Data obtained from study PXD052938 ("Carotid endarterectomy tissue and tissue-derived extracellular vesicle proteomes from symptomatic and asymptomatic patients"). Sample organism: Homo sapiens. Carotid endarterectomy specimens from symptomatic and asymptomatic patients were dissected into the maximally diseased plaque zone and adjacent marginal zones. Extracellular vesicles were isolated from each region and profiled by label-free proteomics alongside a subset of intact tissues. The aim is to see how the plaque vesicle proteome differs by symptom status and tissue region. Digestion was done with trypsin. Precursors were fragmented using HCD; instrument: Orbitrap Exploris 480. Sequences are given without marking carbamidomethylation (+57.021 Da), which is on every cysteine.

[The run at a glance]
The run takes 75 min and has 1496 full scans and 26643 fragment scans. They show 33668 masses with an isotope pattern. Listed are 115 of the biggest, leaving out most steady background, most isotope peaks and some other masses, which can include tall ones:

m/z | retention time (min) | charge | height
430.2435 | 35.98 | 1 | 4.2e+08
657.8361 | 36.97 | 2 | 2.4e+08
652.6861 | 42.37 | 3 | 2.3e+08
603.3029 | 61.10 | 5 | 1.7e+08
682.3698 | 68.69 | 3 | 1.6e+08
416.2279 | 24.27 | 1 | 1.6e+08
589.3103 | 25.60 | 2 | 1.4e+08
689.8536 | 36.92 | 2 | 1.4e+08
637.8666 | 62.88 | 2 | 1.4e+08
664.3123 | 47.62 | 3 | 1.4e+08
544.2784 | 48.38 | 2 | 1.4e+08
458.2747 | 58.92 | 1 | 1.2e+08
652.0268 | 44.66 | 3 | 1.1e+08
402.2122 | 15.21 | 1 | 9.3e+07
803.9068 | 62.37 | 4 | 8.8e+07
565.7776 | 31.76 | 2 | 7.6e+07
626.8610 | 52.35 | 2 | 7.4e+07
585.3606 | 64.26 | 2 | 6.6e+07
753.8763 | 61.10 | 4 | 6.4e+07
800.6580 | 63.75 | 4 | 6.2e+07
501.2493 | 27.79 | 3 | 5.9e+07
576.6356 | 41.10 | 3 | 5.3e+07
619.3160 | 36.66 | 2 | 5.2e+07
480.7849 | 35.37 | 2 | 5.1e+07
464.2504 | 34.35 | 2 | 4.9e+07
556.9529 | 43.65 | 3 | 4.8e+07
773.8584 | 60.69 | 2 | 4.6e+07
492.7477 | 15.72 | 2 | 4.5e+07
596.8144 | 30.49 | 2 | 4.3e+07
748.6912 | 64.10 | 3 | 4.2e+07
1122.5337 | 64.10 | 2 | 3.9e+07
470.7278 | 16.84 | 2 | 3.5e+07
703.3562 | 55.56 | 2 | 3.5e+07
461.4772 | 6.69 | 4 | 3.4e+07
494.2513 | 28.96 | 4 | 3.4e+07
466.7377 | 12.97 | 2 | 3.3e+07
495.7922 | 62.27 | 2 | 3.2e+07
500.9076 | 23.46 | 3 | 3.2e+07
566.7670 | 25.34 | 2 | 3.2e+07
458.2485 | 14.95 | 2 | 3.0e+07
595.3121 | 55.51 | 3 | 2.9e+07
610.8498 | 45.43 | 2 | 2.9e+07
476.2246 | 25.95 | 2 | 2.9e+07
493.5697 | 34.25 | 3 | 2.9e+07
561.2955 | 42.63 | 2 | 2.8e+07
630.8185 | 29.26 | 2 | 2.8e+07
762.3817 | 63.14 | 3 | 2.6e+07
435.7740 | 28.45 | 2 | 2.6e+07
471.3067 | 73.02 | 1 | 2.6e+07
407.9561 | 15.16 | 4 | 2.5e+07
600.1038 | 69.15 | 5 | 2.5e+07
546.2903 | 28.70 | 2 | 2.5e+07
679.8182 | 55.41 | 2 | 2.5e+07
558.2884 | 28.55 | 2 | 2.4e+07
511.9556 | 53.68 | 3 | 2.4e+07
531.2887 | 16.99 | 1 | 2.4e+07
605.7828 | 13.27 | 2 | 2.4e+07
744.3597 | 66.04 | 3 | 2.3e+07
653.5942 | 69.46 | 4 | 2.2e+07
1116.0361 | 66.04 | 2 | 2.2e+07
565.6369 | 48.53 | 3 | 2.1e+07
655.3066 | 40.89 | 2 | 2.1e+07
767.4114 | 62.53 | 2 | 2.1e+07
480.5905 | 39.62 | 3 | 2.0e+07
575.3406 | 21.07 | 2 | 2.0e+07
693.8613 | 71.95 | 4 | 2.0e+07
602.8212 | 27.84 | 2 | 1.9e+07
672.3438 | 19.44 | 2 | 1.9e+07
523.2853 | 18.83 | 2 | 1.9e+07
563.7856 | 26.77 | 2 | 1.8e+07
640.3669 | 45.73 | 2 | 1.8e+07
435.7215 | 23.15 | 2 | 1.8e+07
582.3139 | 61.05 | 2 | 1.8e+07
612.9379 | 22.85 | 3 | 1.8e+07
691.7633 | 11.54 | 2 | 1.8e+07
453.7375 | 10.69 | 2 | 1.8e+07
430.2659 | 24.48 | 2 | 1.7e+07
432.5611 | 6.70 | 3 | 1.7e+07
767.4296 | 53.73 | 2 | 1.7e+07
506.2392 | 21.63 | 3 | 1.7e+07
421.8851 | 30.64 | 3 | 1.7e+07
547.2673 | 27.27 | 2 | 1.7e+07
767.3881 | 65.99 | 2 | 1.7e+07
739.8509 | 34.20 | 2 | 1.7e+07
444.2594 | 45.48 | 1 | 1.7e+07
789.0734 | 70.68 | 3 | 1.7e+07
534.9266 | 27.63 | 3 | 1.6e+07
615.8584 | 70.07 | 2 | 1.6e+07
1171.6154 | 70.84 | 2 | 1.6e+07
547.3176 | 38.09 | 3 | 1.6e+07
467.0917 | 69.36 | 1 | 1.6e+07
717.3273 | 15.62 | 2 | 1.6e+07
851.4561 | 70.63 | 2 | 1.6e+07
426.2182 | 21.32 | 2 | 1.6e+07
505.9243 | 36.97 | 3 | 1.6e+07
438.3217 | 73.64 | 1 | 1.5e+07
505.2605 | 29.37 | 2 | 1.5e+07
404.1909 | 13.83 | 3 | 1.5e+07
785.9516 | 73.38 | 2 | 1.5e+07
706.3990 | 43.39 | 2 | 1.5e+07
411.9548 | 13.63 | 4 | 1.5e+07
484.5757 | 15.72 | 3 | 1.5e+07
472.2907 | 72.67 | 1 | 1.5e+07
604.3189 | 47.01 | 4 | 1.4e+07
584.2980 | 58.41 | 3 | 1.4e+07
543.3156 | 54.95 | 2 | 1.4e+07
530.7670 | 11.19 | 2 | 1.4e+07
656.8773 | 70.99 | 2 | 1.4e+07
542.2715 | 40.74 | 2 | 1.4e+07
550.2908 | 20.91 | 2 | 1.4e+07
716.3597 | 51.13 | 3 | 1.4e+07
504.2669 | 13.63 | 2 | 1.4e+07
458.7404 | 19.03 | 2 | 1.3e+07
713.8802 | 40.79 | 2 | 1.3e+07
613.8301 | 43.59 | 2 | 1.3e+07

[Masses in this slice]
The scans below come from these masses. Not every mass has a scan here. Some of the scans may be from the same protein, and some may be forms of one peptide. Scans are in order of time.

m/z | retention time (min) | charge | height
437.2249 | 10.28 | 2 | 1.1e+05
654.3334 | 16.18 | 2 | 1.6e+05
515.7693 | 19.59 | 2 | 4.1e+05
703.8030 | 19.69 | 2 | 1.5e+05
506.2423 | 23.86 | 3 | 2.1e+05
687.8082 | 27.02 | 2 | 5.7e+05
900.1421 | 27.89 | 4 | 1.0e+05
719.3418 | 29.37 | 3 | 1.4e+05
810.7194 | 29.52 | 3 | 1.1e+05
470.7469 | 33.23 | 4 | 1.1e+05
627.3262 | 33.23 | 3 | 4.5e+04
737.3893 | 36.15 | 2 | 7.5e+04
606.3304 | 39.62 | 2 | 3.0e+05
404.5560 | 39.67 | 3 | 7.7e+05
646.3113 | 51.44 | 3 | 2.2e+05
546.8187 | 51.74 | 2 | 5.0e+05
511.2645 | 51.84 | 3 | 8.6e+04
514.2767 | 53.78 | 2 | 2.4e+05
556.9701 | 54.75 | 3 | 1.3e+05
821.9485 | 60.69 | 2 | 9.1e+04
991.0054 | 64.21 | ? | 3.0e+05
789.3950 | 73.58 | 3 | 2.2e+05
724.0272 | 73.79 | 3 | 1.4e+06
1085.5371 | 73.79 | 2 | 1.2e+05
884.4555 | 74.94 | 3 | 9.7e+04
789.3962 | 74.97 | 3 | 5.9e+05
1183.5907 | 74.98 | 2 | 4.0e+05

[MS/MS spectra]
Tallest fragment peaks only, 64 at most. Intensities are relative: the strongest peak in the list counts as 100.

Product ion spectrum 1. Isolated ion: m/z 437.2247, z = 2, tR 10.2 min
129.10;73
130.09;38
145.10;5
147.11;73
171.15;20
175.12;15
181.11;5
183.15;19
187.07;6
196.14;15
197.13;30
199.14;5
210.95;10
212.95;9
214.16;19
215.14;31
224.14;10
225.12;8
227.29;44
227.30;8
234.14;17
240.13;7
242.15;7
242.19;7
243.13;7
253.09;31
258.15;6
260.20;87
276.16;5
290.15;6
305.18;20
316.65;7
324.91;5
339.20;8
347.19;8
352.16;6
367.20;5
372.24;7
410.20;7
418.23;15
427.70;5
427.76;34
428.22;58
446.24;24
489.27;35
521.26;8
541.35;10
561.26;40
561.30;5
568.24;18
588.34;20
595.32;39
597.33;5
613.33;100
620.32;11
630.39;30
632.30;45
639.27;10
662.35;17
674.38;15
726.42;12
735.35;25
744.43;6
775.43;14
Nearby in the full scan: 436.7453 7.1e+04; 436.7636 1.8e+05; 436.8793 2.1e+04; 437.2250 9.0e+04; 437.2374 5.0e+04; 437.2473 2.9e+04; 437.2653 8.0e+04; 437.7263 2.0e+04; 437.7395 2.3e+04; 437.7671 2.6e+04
Explained peaks: y1 175.12 | a2 214.16 | b2-18 224.14 | b2-17 225.12 | b2 242.15 | y2 290.15 | y6^2 316.65 | b4-18 410.20 | y4 446.24 | y5 561.26 | y6 632.30
Match: QLAN(deam)GVDR, probability 99%
Protein: Complement C3 (C3, P01024)

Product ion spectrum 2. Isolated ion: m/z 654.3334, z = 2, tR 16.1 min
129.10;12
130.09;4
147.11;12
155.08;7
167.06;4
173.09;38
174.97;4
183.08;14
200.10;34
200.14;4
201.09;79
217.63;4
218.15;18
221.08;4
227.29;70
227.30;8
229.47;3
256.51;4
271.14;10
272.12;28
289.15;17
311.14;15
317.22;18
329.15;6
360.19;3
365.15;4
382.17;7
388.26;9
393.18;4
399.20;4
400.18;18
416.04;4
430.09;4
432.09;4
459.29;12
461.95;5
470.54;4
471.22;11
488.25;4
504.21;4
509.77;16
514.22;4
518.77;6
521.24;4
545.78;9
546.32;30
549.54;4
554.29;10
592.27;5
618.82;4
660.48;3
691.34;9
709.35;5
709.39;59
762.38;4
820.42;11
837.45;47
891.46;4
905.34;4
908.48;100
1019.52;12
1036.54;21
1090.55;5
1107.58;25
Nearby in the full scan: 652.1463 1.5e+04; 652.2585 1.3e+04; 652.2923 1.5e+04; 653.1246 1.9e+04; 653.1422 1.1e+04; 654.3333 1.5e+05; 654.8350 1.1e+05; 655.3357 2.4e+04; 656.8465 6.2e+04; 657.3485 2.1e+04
Explained peaks: y1-18 129.10 | y1-17 130.09 | y1 147.11 | a2 173.09 | b2-18 183.08 | internal AQ 200.10 | y2-18 200.14 | b2 201.09 | y2 218.15 | internal AQA 271.14 | b3 272.12 | internal EAQ-18 311.14 | y3 317.22 | internal EAQ 329.15 | b4-18 382.17 | y4 388.26 | internal YSAA 393.18 | internal AQAQ 399.20 | b4 400.18 | y5 459.29 | b5 471.22 | y10-18^2 509.77 | y10^2 518.77 | y11-17^2 545.78 | y6 546.32 | y11^2 554.29 | y12^2 618.82 | y7 709.39 | y8-17 820.42 | y8 837.45 | y9-17 891.46 | y9 908.48 | y10-17 1019.52 | y10 1036.54 | y11-17 1090.55 | y11 1107.58
Match: AEAQAQYSAAVAK, probability 99%
Protein: Inter-alpha-trypsin inhibitor heavy chain H4 (ITIH4, Q14624)

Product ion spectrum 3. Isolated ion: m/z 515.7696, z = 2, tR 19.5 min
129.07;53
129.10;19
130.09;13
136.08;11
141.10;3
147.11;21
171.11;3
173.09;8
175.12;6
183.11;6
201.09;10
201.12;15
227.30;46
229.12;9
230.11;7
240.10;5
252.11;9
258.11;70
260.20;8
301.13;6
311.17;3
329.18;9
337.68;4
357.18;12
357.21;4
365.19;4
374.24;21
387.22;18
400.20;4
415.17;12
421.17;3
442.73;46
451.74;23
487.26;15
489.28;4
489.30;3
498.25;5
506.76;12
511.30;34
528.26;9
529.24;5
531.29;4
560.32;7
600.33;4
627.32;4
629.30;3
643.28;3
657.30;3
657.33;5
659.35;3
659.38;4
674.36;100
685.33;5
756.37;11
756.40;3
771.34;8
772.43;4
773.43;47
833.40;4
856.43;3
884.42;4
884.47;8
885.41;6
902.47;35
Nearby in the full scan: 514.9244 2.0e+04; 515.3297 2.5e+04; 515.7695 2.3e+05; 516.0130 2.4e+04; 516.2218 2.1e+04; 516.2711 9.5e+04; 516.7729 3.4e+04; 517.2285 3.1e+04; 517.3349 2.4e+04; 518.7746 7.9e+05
Explained peaks: b2 129.07 | y1-18 129.10 | y1-17 130.09 | imm Y 136.08 | y1 147.11 | internal AE-28 173.09 | internal AE 201.09 | internal EV-28 201.12 | internal EV 229.12 | a3 230.11 | b3-18 240.10 | internal HN 252.11 | b3 258.11 | y2 260.20 | internal YH 301.13 | a4 329.18 | y5^2 337.68 | b4 357.18 | y3-17 357.21 | internal HNL 365.19 | y3 374.24 | y6^2 387.22 | internal VYH 400.20 | internal YHN 415.17 | y7-18^2 442.73 | y7^2 451.74 | y8^2 487.26 | precursor-18^2 506.76 | y4 511.30 | internal YHNL 528.26 | internal EVYH 529.24 | a6 629.30 | b6 657.30 | y5-17 657.33 | y5 674.36 | y6-17 756.40 | b7 771.34 | y6 773.43 | a8 856.43 | b8 884.42 | y7-18 884.47 | y7 902.47
Match: GAEVYHNLK, probability 99%
Protein: Alpha-enolase (ENO1, P06733)

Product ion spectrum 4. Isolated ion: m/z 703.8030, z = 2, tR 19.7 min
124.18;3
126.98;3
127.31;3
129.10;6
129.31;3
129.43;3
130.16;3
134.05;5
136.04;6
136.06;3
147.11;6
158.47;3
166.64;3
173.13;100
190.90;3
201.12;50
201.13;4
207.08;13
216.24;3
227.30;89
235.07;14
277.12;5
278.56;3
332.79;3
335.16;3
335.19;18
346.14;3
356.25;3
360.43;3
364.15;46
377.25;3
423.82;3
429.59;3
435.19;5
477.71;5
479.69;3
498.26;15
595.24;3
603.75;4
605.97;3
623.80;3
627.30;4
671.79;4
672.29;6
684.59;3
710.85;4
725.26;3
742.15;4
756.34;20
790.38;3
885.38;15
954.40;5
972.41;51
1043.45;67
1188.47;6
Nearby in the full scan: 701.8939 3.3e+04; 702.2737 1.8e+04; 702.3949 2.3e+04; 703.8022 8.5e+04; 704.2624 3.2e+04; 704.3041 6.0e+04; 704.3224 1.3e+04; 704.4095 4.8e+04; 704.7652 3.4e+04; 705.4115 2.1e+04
Explained peaks: y1-18 129.10 | y1 147.11 | a2 173.13 | b2 201.12 | internal M(diox)A-28 207.08 | internal M(diox)A 235.07 | internal LM(diox) 277.12 | y3 335.19 | b3-18 346.14 | b3 364.15 | b4 435.19 | y8-18^2 477.71 | y4 498.26 | y10^2 603.75 | y5 627.30 | y6 756.34 | y7 885.38 | y8-18 954.40 | y8 972.41 | y9 1043.45 | y10-18 1188.47
Match: SLM(diox)ASEEEYSTK, probability 90%
Protein: Isoform 2 of Tropomyosin beta chain (TPM2, P07951-2) (or a close relative)

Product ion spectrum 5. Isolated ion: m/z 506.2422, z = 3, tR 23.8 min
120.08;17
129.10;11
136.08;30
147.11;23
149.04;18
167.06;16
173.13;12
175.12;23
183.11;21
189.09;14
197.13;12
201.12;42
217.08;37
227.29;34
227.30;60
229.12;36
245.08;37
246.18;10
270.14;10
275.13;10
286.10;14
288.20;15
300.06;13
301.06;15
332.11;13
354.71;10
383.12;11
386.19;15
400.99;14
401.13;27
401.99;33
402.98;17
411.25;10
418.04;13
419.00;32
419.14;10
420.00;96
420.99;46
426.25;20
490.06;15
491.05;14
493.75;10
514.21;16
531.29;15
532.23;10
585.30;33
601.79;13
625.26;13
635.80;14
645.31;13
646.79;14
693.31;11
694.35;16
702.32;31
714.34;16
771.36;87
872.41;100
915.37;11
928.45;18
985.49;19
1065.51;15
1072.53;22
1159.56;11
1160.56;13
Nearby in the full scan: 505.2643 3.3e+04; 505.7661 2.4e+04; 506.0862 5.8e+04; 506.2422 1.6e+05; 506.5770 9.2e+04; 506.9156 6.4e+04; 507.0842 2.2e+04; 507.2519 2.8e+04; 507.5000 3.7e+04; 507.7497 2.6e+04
Explained peaks: y1-18 129.10 | y1 147.11 | a2 201.12 | b2 229.12 | y2 246.18 | internal DES 332.11 | y7^2 386.19 | internal DESS 419.14 | b5-18 514.21 | b5 532.23 | y5 585.30 | y12-18^2 635.80 | b6 645.31 | y13-18^2 693.31 | y13^2 702.32 | y6 714.34 | y7 771.36 | y8 872.41 | y9 985.49 | y10 1072.53 | y11 1159.56 | y11+i 1160.56
Match: IDESSLTGESDHVK, probability 99%
Protein: Plasma membrane calcium-transporting ATPase 4 (ATP2B4, P23634) (or a close relative)

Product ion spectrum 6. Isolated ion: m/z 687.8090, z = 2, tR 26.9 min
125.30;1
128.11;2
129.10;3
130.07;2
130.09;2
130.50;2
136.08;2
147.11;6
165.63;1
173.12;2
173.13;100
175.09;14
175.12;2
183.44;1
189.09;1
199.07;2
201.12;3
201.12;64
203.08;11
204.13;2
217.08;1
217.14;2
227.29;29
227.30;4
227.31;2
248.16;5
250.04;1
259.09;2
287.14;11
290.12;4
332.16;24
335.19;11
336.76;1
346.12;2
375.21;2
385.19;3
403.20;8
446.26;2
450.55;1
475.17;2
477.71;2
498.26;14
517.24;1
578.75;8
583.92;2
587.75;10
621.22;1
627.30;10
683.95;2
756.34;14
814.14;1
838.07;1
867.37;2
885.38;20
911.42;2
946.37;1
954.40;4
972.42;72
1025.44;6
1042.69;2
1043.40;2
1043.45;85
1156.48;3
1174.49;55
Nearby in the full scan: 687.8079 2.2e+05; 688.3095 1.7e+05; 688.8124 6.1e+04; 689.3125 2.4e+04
Compared with scan 4, the neutral mass is about 31.99 Da lighter. The peaks in common include scan 4's y1, y3, y4, y5, y6, y7, y8 and y9. Shifted by that mass, divided by the ion's charge: that scan's b3 to 332.16, b4 to 403.20, y10^2 to 587.75.
Explained peaks: y1-18 129.10 | y1-17 130.09 | imm Y 136.08 | y1 147.11 | a2 173.13 | internal MA-28 175.09 | internal ST 189.09 | internal SE-18 199.07 | b2 201.12 | internal MA 203.08 | internal SE 217.08 | y2 248.16 | internal EE 259.09 | internal MAS 290.12 | b3 332.16 | y3 335.19 | internal SEE 346.12 | a4 375.21 | b4-18 385.19 | b4 403.20 | internal SEEE 475.17 | y8-18^2 477.71 | y4 498.26 | y10-18^2 578.75 | y10^2 587.75 | y5 627.30 | y6 756.34 | y7-18 867.37 | y7 885.38 | y8-18 954.40 | y8 972.42 | y9-18 1025.44 | y9 1043.45 | y10-18 1156.48 | y10 1174.49
Match: SLMASEEEYSTK, probability 99%
Protein: Isoform 2 of Tropomyosin beta chain (TPM2, P07951-2) (or a close relative)

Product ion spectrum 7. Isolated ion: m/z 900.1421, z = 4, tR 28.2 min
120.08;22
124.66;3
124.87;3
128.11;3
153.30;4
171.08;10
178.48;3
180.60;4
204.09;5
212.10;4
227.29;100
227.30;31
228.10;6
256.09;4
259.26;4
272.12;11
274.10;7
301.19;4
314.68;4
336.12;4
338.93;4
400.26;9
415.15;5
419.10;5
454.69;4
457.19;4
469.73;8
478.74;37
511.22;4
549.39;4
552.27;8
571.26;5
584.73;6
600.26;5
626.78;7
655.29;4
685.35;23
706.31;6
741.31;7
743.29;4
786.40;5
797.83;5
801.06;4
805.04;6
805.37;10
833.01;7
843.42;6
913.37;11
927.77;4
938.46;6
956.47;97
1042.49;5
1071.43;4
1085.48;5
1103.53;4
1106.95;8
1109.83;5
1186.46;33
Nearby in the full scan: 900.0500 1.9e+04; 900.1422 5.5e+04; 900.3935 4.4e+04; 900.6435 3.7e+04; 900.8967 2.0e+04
Explained peaks: imm F 120.08 | internal P(ox)G 171.08 | b3-18 256.09 | internal GTP(ox) 272.12 | b3 274.10 | y3 301.19 | y4 400.26 | internal DGEP(ox) 415.15 | y10-18^2 469.73 | y10^2 478.74 | y11^2 552.27 | b12-18^2 584.73 | internal P(ox)GEDGK 600.26 | y7 685.35 | b15^2 743.29 | y8 786.40 | y9 843.42 | y10-18 938.46 | y10 956.47 | b11 1071.43 | y11 1103.53 | b23^2 1106.95 | b12 1186.46
Match: DGTP(ox)GRDGEP(ox)GDP(ox)GEDGKPGDTGPQGFP(ox)GTP(ox)GDVGPK, probability 30% or DGTP(ox)GRDGEP(ox)GDPGEDGKP(ox)GDTGPQGFP(ox)GTP(ox)GDVGPK, probability 5%
Protein: Collagen alpha-1(XVIII) chain (COL18A1, P39060), if the peptide is right

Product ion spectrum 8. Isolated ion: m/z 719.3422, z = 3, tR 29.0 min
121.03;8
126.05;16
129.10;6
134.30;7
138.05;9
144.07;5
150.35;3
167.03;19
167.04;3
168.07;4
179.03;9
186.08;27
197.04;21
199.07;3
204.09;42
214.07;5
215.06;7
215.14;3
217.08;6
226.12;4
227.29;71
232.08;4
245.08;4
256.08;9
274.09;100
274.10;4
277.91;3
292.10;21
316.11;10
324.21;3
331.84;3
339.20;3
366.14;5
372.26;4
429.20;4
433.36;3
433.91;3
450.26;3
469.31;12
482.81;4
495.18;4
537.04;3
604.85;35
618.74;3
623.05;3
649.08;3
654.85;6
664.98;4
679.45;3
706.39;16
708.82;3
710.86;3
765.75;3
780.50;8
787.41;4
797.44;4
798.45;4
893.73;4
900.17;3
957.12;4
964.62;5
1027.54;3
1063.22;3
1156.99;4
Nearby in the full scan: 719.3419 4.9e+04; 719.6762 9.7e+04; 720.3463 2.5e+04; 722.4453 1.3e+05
Explained peaks: y1-18 129.10 | HexNAc fragment oxonium 138.05 | HexNAc fragment oxonium 144.07 | HexNAc-2H2O oxonium 168.07 | HexNAc-H2O oxonium 186.08 | HexNAc oxonium 204.09 | internal IT 215.14 | a2 217.08 | b2 245.08 | NeuAc-H2O oxonium 274.09 | NeuAc oxonium 292.10 | b3 316.11 | HexHexNAc oxonium 366.14 | y3 372.26 | b4 429.20 | y4 469.31 | y9^2 482.81 | Y0^2 604.85 | y6 679.45 | Y1^2 706.39 | y7 780.50 | y9 964.62
Match: DEAIT(O-HexNAc1Hex1NeuAc2)PLPPKK, probability 90%
Protein: Mimecan (OGN, P20774)

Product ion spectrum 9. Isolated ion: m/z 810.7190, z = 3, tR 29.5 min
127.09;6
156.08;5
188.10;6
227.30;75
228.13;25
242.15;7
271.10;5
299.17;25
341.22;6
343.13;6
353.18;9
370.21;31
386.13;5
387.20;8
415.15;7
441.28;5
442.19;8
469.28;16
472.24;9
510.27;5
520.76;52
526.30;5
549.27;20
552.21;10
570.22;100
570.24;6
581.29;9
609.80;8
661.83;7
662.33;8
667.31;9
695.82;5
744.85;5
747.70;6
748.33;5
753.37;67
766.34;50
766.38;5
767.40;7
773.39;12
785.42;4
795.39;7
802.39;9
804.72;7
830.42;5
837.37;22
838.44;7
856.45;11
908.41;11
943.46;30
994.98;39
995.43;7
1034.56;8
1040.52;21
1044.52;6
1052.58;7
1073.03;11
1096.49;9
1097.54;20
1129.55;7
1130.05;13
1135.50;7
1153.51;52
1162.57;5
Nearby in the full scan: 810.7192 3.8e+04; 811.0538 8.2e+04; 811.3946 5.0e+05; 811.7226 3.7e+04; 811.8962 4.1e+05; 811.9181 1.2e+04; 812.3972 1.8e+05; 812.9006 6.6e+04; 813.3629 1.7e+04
Explained peaks: b4 343.13 | y7^2 387.20 | b5 442.19 | y9^2 472.24 | y10^2 520.76 | y11^2 549.27 | y13^2 661.83 | y13^2+i 662.33 | b14^2 667.31 | b15^2 695.82 | y23^3 753.37 | y7 773.39 | y16^2 795.39 | precursor-18^3 804.72 | y8 830.42 | y9 943.46 | y20^2 994.98 | y10 1040.52 | y21^2 1044.52 | y22^2 1073.03 | y11 1097.54 | y23^2 1129.55 | y23^2+i 1130.05
Match: GDP(ox)GVGERGPP(ox)GPQGPP(ox)GPP(ox)GPSFR, probability 30%
Protein: Collagen alpha-1(XVIII) chain (COL18A1, P39060), if the peptide is right

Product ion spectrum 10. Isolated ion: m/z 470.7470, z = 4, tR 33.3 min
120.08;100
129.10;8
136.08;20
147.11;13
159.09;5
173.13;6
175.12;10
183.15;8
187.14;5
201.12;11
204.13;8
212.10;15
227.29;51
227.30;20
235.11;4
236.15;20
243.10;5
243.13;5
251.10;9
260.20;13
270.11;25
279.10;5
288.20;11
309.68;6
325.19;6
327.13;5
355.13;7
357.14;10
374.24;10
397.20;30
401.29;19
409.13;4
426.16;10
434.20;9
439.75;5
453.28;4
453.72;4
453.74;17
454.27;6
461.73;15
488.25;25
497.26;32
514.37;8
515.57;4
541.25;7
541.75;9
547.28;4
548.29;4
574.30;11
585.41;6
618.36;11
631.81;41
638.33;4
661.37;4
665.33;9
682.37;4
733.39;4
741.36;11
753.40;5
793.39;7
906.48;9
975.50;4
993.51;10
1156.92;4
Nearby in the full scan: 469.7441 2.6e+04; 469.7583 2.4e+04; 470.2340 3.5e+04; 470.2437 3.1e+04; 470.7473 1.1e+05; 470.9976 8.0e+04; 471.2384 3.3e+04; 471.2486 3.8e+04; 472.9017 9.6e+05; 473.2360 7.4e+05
Explained peaks: imm F 120.08 | y1-18 129.10 | y1 147.11 | internal IS-28 173.13 | internal IS 201.12 | internal PN 212.10 | y4^2 236.15 | b2 243.13 | y2 260.20 | internal PGD 270.11 | y5^2 309.68 | internal PNL 325.19 | internal SPGD 357.14 | y3 374.24 | b6^2 397.20 | y4-18 453.28 | b7^2 453.74 | y4-17 454.27 | b8-18^2 488.25 | b8^2 497.26 | b10^2 574.30 | y5 618.36 | b11^2 631.81 | b5 665.33 | y6 733.39 | b6 793.39 | b7 906.48 | b8-18 975.50 | b8 993.51
Match: IEREHQISPGDFPNLK, probability 99%
Protein: EH domain-containing protein 3 (EHD3, Q9NZN3)

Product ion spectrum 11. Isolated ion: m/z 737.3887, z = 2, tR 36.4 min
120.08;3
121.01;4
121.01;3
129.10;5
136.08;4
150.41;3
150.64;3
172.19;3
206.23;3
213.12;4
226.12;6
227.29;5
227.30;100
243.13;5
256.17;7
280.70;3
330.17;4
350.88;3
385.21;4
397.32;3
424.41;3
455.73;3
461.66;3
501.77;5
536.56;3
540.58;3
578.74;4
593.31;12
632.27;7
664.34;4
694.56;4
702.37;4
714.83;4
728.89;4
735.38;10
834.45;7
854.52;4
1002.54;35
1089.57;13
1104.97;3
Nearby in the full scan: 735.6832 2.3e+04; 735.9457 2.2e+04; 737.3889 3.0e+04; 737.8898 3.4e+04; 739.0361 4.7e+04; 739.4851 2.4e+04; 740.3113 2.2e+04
Explained peaks: imm Y 136.08 | b3 256.17 | internal IES 330.17 | b4 385.21 | y10^2 501.77 | y5 593.31 | y6 664.34 | y7 735.38 | y8 834.45 | y10 1002.54 | y11 1089.57
Match: AAIESPAVAAPAYSR, probability 99%
Protein: Heat shock protein beta-1 (HSPB1, P04792)

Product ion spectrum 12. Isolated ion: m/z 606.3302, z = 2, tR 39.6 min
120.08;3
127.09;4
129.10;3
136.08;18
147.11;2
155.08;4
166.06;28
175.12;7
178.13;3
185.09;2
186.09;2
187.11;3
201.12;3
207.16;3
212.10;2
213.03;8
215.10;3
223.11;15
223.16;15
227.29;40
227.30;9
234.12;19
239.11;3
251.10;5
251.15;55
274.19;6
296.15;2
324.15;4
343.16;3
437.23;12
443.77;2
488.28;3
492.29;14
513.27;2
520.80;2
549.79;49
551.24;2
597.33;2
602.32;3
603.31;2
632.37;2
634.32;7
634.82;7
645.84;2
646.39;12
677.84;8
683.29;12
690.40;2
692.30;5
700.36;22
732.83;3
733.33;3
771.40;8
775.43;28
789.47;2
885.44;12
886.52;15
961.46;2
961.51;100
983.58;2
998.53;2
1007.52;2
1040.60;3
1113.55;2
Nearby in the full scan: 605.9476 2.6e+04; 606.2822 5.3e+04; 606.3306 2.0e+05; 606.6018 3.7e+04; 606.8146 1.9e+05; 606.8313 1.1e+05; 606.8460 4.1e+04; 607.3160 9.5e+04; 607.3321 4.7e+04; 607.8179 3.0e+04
Explained peaks: y1 175.12 | internal SL 201.12 | a2 223.16 | b2 251.15 | internal HW-28 296.15 | internal HW 324.15 | b3 437.23 | y9^2 549.79 | precursor-18^2 597.33 | y6 646.39 | y7 775.43 | y8 961.51
Match: IHWESASLLR, probability 99%
Protein: Complement C3 (C3, P01024)

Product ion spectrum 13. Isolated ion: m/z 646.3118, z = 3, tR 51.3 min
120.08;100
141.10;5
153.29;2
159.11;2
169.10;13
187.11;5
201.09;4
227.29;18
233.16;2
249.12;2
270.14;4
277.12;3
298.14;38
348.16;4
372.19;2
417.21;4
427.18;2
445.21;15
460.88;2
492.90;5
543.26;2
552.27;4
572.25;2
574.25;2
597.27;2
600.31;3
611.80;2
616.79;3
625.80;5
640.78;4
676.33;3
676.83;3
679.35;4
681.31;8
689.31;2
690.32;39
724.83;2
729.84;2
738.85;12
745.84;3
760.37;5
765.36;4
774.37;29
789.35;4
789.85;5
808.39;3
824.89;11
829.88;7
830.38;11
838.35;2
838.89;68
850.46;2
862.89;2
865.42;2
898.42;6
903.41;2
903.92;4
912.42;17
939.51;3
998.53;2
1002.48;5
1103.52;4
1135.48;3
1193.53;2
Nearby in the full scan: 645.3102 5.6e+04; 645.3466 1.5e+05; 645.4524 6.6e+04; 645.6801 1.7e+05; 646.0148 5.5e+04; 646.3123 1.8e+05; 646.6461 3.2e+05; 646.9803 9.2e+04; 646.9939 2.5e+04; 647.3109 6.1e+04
Explained peaks: y13^2 760.37 | y14^2 824.89 | b14^2 829.88 | b14^2+i 830.38
Match: WTEIEDSHTLVTVM(ox)MK via the M+1 peak, probability 15% or WTEIEDSHTLVTVMM(ox)K via the M+1 peak, probability 10%
Protein: FAST kinase domain-containing protein 4 (TBRG4, Q969Z0), if the peptide is right

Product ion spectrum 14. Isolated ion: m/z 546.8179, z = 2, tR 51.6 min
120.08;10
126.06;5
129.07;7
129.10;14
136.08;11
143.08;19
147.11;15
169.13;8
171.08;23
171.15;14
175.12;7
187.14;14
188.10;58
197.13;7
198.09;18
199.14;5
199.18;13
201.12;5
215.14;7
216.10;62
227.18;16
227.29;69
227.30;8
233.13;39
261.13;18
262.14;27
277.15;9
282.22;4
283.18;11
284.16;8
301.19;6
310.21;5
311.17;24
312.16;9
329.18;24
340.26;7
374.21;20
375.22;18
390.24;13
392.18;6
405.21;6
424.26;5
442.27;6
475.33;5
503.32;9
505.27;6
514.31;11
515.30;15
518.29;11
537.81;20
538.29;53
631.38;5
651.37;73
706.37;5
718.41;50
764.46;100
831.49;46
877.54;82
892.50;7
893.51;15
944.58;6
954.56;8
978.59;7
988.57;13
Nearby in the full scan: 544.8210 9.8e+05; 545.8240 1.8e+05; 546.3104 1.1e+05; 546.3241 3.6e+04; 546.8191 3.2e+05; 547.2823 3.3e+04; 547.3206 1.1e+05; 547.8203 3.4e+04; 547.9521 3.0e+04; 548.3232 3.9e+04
Explained peaks: y1-18 129.10 | imm Y 136.08 | y1 147.11 | internal TL-28 187.14 | a2 188.10 | internal TL-18 197.13 | b2-18 198.09 | internal LI-28 199.18 | internal TL 215.14 | b2 216.10 | internal LI 227.18 | y2 262.14 | internal IY 277.15 | a3 301.19 | b3-18 311.17 | b3-17 312.16 | b3 329.18 | internal LII 340.26 | y3 375.22 | internal IIY 390.24 | internal YLD 392.18 | b4-18 424.26 | b4 442.27 | internal LIIY 503.32 | internal IYLD 505.27 | precursor-18^2 537.81 | y4 538.29 | y5 651.37 | b6 718.41 | y6 764.46 | b7 831.49 | y7 877.54 | y8 978.59
Match: NTLIIYLDK, probability 99%
Protein: Complement C3 (C3, P01024)

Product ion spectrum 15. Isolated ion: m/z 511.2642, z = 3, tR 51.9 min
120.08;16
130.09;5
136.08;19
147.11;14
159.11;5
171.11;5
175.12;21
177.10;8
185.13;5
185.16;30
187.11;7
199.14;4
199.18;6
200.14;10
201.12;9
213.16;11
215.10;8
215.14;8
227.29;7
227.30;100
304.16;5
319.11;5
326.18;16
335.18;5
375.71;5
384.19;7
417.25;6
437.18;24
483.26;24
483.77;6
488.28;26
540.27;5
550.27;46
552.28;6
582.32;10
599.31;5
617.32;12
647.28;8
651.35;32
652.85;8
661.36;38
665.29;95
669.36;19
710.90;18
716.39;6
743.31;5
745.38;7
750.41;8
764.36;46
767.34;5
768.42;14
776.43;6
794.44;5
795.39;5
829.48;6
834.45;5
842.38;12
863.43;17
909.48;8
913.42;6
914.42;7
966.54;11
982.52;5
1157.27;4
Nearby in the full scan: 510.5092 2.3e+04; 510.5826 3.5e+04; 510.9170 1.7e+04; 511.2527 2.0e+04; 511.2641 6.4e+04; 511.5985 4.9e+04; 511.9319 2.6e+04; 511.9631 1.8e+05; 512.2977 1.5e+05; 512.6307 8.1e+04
Explained peaks: nothing assigned
Match: no reliable match

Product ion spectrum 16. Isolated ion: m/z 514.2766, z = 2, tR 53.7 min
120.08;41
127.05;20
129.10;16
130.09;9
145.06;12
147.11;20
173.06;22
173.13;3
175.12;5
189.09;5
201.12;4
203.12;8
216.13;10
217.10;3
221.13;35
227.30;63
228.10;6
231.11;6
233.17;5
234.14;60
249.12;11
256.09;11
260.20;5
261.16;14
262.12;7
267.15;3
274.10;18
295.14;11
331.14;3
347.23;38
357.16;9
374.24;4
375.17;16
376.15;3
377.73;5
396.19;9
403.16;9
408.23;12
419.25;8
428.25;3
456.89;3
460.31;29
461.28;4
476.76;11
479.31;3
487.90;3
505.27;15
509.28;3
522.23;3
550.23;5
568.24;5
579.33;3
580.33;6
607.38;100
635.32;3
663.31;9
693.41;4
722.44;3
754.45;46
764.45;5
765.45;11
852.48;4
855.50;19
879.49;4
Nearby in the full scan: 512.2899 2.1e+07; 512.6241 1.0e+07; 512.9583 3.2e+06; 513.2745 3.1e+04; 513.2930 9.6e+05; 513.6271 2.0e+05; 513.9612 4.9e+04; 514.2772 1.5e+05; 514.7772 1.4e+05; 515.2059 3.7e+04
Explained peaks: imm F 120.08 | y1-18 129.10 | y1-17 130.09 | a2 145.06 | y1 147.11 | b2 173.06 | internal IS-28 173.13 | internal IS 201.12 | y2-18 216.13 | internal TF-28 221.13 | internal TF-18 231.11 | internal FI-28 233.17 | y2 234.14 | internal TF 249.12 | b3-18 256.09 | internal FI 261.16 | internal FF-28 267.15 | b3 274.10 | internal FF 295.14 | y3 347.23 | internal FII 374.24 | y6^2 377.73 | internal TFF 396.19 | b4-18 403.16 | internal FFI 408.23 | y7-18^2 419.25 | y7^2 428.25 | y4 460.31 | internal FIIS 461.28 | y8-18^2 476.76 | precursor-18^2 505.27 | internal TFFI 509.28 | b5-18 550.23 | b5 568.24 | y5 607.38 | b6-18 663.31 | y6 754.45 | y7 855.50
Match: GDTFFIISK, probability 99%
Protein: cGMP-dependent protein kinase 1 (PRKG1, Q13976)

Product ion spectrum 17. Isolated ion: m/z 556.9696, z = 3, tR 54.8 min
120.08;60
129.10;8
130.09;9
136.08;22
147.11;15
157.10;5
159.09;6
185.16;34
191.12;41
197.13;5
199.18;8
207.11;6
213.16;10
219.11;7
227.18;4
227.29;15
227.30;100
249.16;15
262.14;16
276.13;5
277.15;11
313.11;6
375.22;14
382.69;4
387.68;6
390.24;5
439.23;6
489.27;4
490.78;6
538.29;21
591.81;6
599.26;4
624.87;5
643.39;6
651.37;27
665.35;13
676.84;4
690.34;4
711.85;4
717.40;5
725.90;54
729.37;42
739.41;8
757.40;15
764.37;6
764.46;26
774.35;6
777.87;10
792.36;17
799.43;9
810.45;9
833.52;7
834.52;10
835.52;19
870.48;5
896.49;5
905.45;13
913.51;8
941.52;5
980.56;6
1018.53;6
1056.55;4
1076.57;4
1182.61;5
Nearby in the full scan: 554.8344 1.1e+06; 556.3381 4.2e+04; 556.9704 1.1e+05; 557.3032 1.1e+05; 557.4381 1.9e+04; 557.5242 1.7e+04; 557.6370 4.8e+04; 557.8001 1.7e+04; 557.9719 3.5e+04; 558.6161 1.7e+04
Compared with scan 14, this peptide measures about 576.27 Da heavier. Shared peaks include scan 14's y1, y2, y3, y4, y5 and y6. Moved by the same mass: scan 14's b2 to 792.36 (b7 here), b3 to 905.45 (b8 here), b4 to 1018.53 (b9 here).
Explained peaks: imm F 120.08 | y1-18 129.10 | y1-17 130.09 | imm Y 136.08 | y1 147.11 | a2 191.12 | internal LI-28 199.18 | b2 219.11 | internal LI 227.18 | internal IY-28 249.16 | y2 262.14 | internal IY 277.15 | y3 375.22 | b7-18^2 387.68 | internal IIY 390.24 | y4 538.29 | y10^2 624.87 | y5 651.37 | y12^2 725.90 | a7 764.37 | y6 764.46 | b7-18 774.35 | b7 792.36 | y13^2 799.43 | b8 905.45 | b9 1018.53
Match: AFSDRNTLIIYLDK, probability 99%
Protein: Complement C3 (C3, P01024)

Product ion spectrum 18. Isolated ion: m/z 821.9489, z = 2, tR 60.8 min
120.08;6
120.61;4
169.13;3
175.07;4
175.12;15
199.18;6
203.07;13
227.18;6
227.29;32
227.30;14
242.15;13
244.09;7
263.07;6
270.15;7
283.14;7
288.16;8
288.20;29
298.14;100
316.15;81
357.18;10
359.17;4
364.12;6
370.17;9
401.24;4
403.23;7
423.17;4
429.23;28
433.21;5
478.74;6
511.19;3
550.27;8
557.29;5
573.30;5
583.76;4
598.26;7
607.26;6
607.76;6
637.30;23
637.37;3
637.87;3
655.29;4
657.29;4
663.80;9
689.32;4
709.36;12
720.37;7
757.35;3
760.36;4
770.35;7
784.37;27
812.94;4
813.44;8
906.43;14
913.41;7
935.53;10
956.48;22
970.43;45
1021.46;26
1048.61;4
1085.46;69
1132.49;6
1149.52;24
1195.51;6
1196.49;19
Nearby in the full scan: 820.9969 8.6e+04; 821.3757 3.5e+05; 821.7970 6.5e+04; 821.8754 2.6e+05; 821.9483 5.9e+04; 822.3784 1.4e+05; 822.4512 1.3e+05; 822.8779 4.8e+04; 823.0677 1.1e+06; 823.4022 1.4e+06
Explained peaks: y1 175.12 | b3 283.14 | y3-17 359.17 | b4 370.17 | y4 433.21 | y11^2 637.37 | y11^2+i 637.87 | y6 709.36 | precursor-18^2 812.94 | precursor-17^2 813.44 | y8 935.53 | y9 1048.61
Match: PGQSPQLLIYLGSNR, probability 75%
Protein: Immunoglobulin kappa variable 2D-28 (IGKV2D-28, P01615), if the peptide is right

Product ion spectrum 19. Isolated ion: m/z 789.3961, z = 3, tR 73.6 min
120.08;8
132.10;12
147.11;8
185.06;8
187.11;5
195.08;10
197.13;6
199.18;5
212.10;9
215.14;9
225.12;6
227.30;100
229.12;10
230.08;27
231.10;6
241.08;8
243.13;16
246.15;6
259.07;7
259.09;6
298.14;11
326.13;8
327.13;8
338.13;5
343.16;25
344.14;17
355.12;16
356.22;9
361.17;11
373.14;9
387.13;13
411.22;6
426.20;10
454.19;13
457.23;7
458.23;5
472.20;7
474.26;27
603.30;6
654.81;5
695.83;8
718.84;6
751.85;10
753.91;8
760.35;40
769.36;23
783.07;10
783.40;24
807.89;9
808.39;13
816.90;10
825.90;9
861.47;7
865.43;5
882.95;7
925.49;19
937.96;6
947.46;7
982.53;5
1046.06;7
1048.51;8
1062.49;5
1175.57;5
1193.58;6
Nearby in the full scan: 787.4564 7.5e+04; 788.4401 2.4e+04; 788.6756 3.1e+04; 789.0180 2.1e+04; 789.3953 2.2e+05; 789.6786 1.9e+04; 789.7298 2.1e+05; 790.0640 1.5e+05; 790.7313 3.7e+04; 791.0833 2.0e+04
Explained peaks: y1 132.10 | internal TL-18 197.13 | internal TL 215.14 | internal EI-18 225.12 | y2-17 229.12 | internal N(deam)N 230.08 | a2 231.10 | b2-18 241.08 | internal EI 243.13 | y2 246.15 | b2 259.09 | y3-18 343.16 | y3-17 344.14 | b3-18 355.12 | internal LLE 356.22 | y3 361.17 | b3 373.14 | b7^2 426.20 | b4-18 454.19 | y4-17 457.23 | internal QTLD 458.23 | b4 472.20 | y4 474.26 | y5 603.30 | b11^2 654.81 | b12^2 718.84 | b13-18^2 760.35 | b13^2 769.36 | b14-18^2 816.90 | b14^2 825.90 | b16-18^2 937.96 | b9-18 1062.49 | b10-18 1175.57 | b10 1193.58
Match: EENVEIHQTLDQTLLELN(deam)NL, probability 80% or EENVEIHQTLDQTLLELNN(deam)L, probability 15%
Protein: Isoform 2 of Tropomyosin beta chain (TPM2, P07951-2) (or a close relative)

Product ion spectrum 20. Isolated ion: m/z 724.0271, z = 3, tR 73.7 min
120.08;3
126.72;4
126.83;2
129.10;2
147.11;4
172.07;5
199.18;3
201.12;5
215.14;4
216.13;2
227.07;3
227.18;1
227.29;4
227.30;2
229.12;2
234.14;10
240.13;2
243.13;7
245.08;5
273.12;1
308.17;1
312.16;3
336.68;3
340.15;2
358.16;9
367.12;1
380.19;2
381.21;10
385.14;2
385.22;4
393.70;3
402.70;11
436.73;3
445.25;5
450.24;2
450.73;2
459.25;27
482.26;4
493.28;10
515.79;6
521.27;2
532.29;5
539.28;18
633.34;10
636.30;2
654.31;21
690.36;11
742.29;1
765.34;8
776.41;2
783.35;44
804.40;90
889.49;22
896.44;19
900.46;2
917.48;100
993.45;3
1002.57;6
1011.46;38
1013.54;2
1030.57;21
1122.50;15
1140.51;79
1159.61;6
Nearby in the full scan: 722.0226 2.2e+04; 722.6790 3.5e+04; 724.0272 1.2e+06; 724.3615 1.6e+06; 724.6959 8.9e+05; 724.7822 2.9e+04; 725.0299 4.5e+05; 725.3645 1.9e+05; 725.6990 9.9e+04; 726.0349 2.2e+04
Explained peaks: imm F 120.08 | y1-18 129.10 | y1 147.11 | internal GN 172.07 | internal LI-28 199.18 | internal LD-28 201.12 | internal IE-28 215.14 | y2-18 216.13 | internal ED-18 227.07 | internal LI 227.18 | internal LD 229.12 | y2 234.14 | internal IE 243.13 | internal ED 245.08 | internal TGN 273.12 | b5-18^2 308.17 | b6-18^2 336.68 | internal IED-18 340.15 | internal IED 358.16 | y3 381.21 | b3 385.22 | b7-18^2 393.70 | b7^2 402.70 | b8-18^2 450.24 | b8-17^2 450.73 | b8^2 459.25 | y4 482.26 | b9^2 515.79 | y5-18 521.27 | b4 532.29 | y5 539.28 | b5 633.34 | y6-18 636.30 | y6 654.31 | b6 690.36 | y7-18 765.34 | a7 776.41 | y7 783.35 | b7 804.40 | a8 889.49 | y8 896.44 | b8-17 900.46 | b8 917.48 | y9-18 993.45 | a9 1002.57 | y9 1011.46 | b9-17 1013.54 | b9 1030.57 | y10-18 1122.50 | y10 1140.51 | b10 1159.61
Match: RLDFTGNLIEDIEDGTFSK, probability 99%
Protein: Mimecan (OGN, P20774)

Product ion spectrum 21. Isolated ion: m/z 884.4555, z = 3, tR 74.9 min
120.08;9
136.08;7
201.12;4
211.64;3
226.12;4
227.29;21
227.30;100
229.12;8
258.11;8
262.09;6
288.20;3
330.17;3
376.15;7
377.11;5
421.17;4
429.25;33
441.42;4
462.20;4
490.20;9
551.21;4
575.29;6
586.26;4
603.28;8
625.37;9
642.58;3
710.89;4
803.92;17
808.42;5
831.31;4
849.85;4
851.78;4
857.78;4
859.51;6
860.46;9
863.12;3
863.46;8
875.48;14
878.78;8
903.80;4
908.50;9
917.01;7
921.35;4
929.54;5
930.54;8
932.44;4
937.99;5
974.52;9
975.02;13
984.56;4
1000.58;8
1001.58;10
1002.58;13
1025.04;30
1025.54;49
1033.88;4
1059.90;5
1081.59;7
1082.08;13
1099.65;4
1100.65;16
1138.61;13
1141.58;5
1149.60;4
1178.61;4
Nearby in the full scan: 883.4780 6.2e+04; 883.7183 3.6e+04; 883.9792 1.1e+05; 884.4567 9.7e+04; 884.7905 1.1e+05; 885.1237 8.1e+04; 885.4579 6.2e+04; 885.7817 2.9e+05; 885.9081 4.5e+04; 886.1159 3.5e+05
Explained peaks: a2 201.12 | b2 229.12 | internal LTD 330.17 | b3 376.15 | internal DM(ox)N 377.11 | y4 429.25 | a4 462.20 | b4 490.20 | a5 575.29 | b5-17 586.26 | b5 603.28 | y6 625.37 | y12^2 710.89 | y14^2 803.92 | y21^3 808.42 | y15^2 860.46 | precursor-64^3 863.12 | precursor-64^3+i 863.46 | precursor-17^3 878.78 | y8 908.50 | y16^2 917.01 | b8 932.44 | y17^2 974.52 | y17^2+i 975.02 | y18^2 1025.04 | y18^2+i 1025.54 | y19^2 1081.59 | y19^2+i 1082.08 | y20^2 1138.61
Match: IDM(ox)NLTDLLGELQRDPWPVPQGK, probability 99%
Protein: Protein transport protein Sec23A (SEC23A, Q15436)

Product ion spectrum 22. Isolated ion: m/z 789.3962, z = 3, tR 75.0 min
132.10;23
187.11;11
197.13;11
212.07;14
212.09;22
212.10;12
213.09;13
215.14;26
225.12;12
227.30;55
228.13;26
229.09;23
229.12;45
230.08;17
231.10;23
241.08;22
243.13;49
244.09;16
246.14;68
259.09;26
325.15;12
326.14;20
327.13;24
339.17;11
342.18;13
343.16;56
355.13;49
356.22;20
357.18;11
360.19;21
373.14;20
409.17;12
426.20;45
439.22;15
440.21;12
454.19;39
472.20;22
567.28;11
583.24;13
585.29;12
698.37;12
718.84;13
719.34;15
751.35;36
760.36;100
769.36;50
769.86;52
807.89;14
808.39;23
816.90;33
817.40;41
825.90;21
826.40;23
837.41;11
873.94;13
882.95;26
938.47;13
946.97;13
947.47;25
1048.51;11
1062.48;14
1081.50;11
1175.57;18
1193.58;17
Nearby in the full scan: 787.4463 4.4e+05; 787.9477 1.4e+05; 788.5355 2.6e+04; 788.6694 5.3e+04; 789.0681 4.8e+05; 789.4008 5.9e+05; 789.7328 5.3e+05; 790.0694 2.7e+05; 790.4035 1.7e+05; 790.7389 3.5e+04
Explained peaks: y1 132.10 | internal TL-18 197.13 | internal TL 215.14 | internal EI-18 225.12 | y2-18 228.13 | y2-17 229.12 | internal N(deam)N 230.08 | a2 231.10 | b2-18 241.08 | internal EI 243.13 | internal EN 244.09 | y2 246.14 | b2 259.09 | y3-18 343.16 | b3-18 355.13 | internal LLE 356.22 | internal LDQ 357.18 | b3 373.14 | b7^2 426.20 | b4-18 454.19 | b4 472.20 | b5-18 583.24 | y5-18 585.29 | y6-18 698.37 | b12^2 718.84 | b12^2+i 719.34 | b13-18^2 760.36 | b13^2 769.36 | b13^2+i 769.86 | b14-18^2 816.90 | b14-18^2+i 817.40 | b14^2 825.90 | b14^2+i 826.40 | b15-17^2 873.94 | b16^2 946.97 | b16^2+i 947.47 | b9-18 1062.48 | b10-18 1175.57 | b10 1193.58
Match: EENVEIHQTLDQTLLELN(deam)NL, probability 55% or EENVEIHQTLDQTLLELNNL via the M+1 peak, probability 5%
Protein: Isoform 2 of Tropomyosin beta chain (TPM2, P07951-2) (or a close relative), if the peptide is right

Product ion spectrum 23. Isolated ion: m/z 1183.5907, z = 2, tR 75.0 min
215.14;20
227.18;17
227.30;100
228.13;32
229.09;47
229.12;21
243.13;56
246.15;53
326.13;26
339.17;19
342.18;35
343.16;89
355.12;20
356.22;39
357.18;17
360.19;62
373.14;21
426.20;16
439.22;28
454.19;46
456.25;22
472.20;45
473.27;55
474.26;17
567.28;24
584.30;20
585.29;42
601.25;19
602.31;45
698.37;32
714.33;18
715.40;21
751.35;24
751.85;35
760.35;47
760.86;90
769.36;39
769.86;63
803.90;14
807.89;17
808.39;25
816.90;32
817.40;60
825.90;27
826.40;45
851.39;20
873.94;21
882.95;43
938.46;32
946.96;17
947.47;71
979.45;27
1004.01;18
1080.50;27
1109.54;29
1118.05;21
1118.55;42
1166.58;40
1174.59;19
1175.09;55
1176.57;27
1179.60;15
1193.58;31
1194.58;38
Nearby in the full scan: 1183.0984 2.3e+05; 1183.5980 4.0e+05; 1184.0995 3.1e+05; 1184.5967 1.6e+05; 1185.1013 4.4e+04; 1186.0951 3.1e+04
Explained peaks: internal TL 215.14 | internal LL 227.18 | y2-18 228.13 | internal NN 229.09 | y2-17 229.12 | internal EI 243.13 | y2 246.15 | internal ELN-18 339.17 | y3-18 342.18 | y3-17 343.16 | b3-18 355.12 | internal LLE 356.22 | internal ELN 357.18 | y3 360.19 | b3 373.14 | b4-18 454.19 | y4-17 456.25 | b4 472.20 | y4 473.27 | y5-18 584.30 | y5-17 585.29 | b5 601.25 | y5 602.31 | y6-17 698.37 | b6 714.33 | y6 715.40 | b7 851.39 | b16^2 947.47 | b8 979.45 | b9 1080.50 | b19^2 1118.05 | b19^2+i 1118.55 | precursor-18^2 1174.59 | b10 1193.58 | b10+i 1194.58
Match: EENVEIHQTLDQ(deam)TLLELNNL, probability 85%
Protein: Isoform 2 of Tropomyosin beta chain (TPM2, P07951-2) (or a close relative)

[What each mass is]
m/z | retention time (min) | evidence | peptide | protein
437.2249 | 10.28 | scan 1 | QLAN(deam)GVDR | C3
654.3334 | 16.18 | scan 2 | AEAQAQYSAAVAK | ITIH4
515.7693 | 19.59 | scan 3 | GAEVYHNLK | ENO1
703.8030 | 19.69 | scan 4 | SLM(diox)ASEEEYSTK | TPM2 (or a close relative)
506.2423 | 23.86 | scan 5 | IDESSLTGESDHVK | ATP2B4 (or a close relative)
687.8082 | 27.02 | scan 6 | SLMASEEEYSTK | TPM2 (or a close relative)
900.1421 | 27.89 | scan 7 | DGTP(ox)GRDGEP(ox)GDP(ox)GEDGKPGDTGPQGFP(ox)GTP(ox)GDVGPK (only a guess) | COL18A1, if the peptide is right
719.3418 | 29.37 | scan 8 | DEAIT(O-HexNAc1Hex1NeuAc2)PLPPKK | OGN
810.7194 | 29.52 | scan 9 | GDP(ox)GVGERGPP(ox)GPQGPP(ox)GPP(ox)GPSFR (only a guess) | COL18A1, if the peptide is right
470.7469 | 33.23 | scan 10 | IEREHQISPGDFPNLK | EHD3
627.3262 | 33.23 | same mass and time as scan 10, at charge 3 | IEREHQISPGDFPNLK | EHD3
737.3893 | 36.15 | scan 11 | AAIESPAVAAPAYSR | HSPB1
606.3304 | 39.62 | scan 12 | IHWESASLLR | C3
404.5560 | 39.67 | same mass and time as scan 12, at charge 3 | IHWESASLLR | C3
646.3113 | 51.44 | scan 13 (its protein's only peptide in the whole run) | WTEIEDSHTLVTVM(ox)MK via the M+1 peak (only a guess) | TBRG4, if the peptide is right (rests on one peptide)
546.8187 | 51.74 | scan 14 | NTLIIYLDK | C3
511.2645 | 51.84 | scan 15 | unassigned | -
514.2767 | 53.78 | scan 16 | GDTFFIISK | PRKG1
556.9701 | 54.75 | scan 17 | AFSDRNTLIIYLDK | C3
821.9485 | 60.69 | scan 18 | PGQSPQLLIYLGSNR (uncertain) | IGKV2D-28, if the peptide is right
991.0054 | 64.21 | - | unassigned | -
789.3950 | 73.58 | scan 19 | EENVEIHQTLDQTLLELN(deam)NL (site uncertain) | TPM2 (or a close relative)
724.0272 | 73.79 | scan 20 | RLDFTGNLIEDIEDGTFSK | OGN
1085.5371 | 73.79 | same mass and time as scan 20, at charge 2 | RLDFTGNLIEDIEDGTFSK | OGN
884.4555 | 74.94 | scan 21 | IDM(ox)NLTDLLGELQRDPWPVPQGK | SEC23A
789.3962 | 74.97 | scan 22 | EENVEIHQTLDQTLLELN(deam)NL (uncertain) | TPM2 (or a close relative), if the peptide is right
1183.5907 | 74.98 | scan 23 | EENVEIHQTLDQ(deam)TLLELNNL | TPM2 (or a close relative)

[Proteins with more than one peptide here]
- Scans 1, 12, 14 and 17: 4 peptides of Complement C3 (C3, P01024). These scans cover residues 1311-1320, 1420-1427 and 1437-1450 of its 1663 residues.
- Scans 4, 6, 19 and 23: 2 peptides of Isoform 2 of Tropomyosin beta chain (TPM2, P07951-2). These scans cover residues 206-217 and 265-284 of its 284 residues. Each could also come from a close relative. Scan 22 may belong here too.
- Scans 8 and 20: 2 peptides of Mimecan (OGN, P20774). These scans cover residues 76-86 and 147-165 of its 298 residues.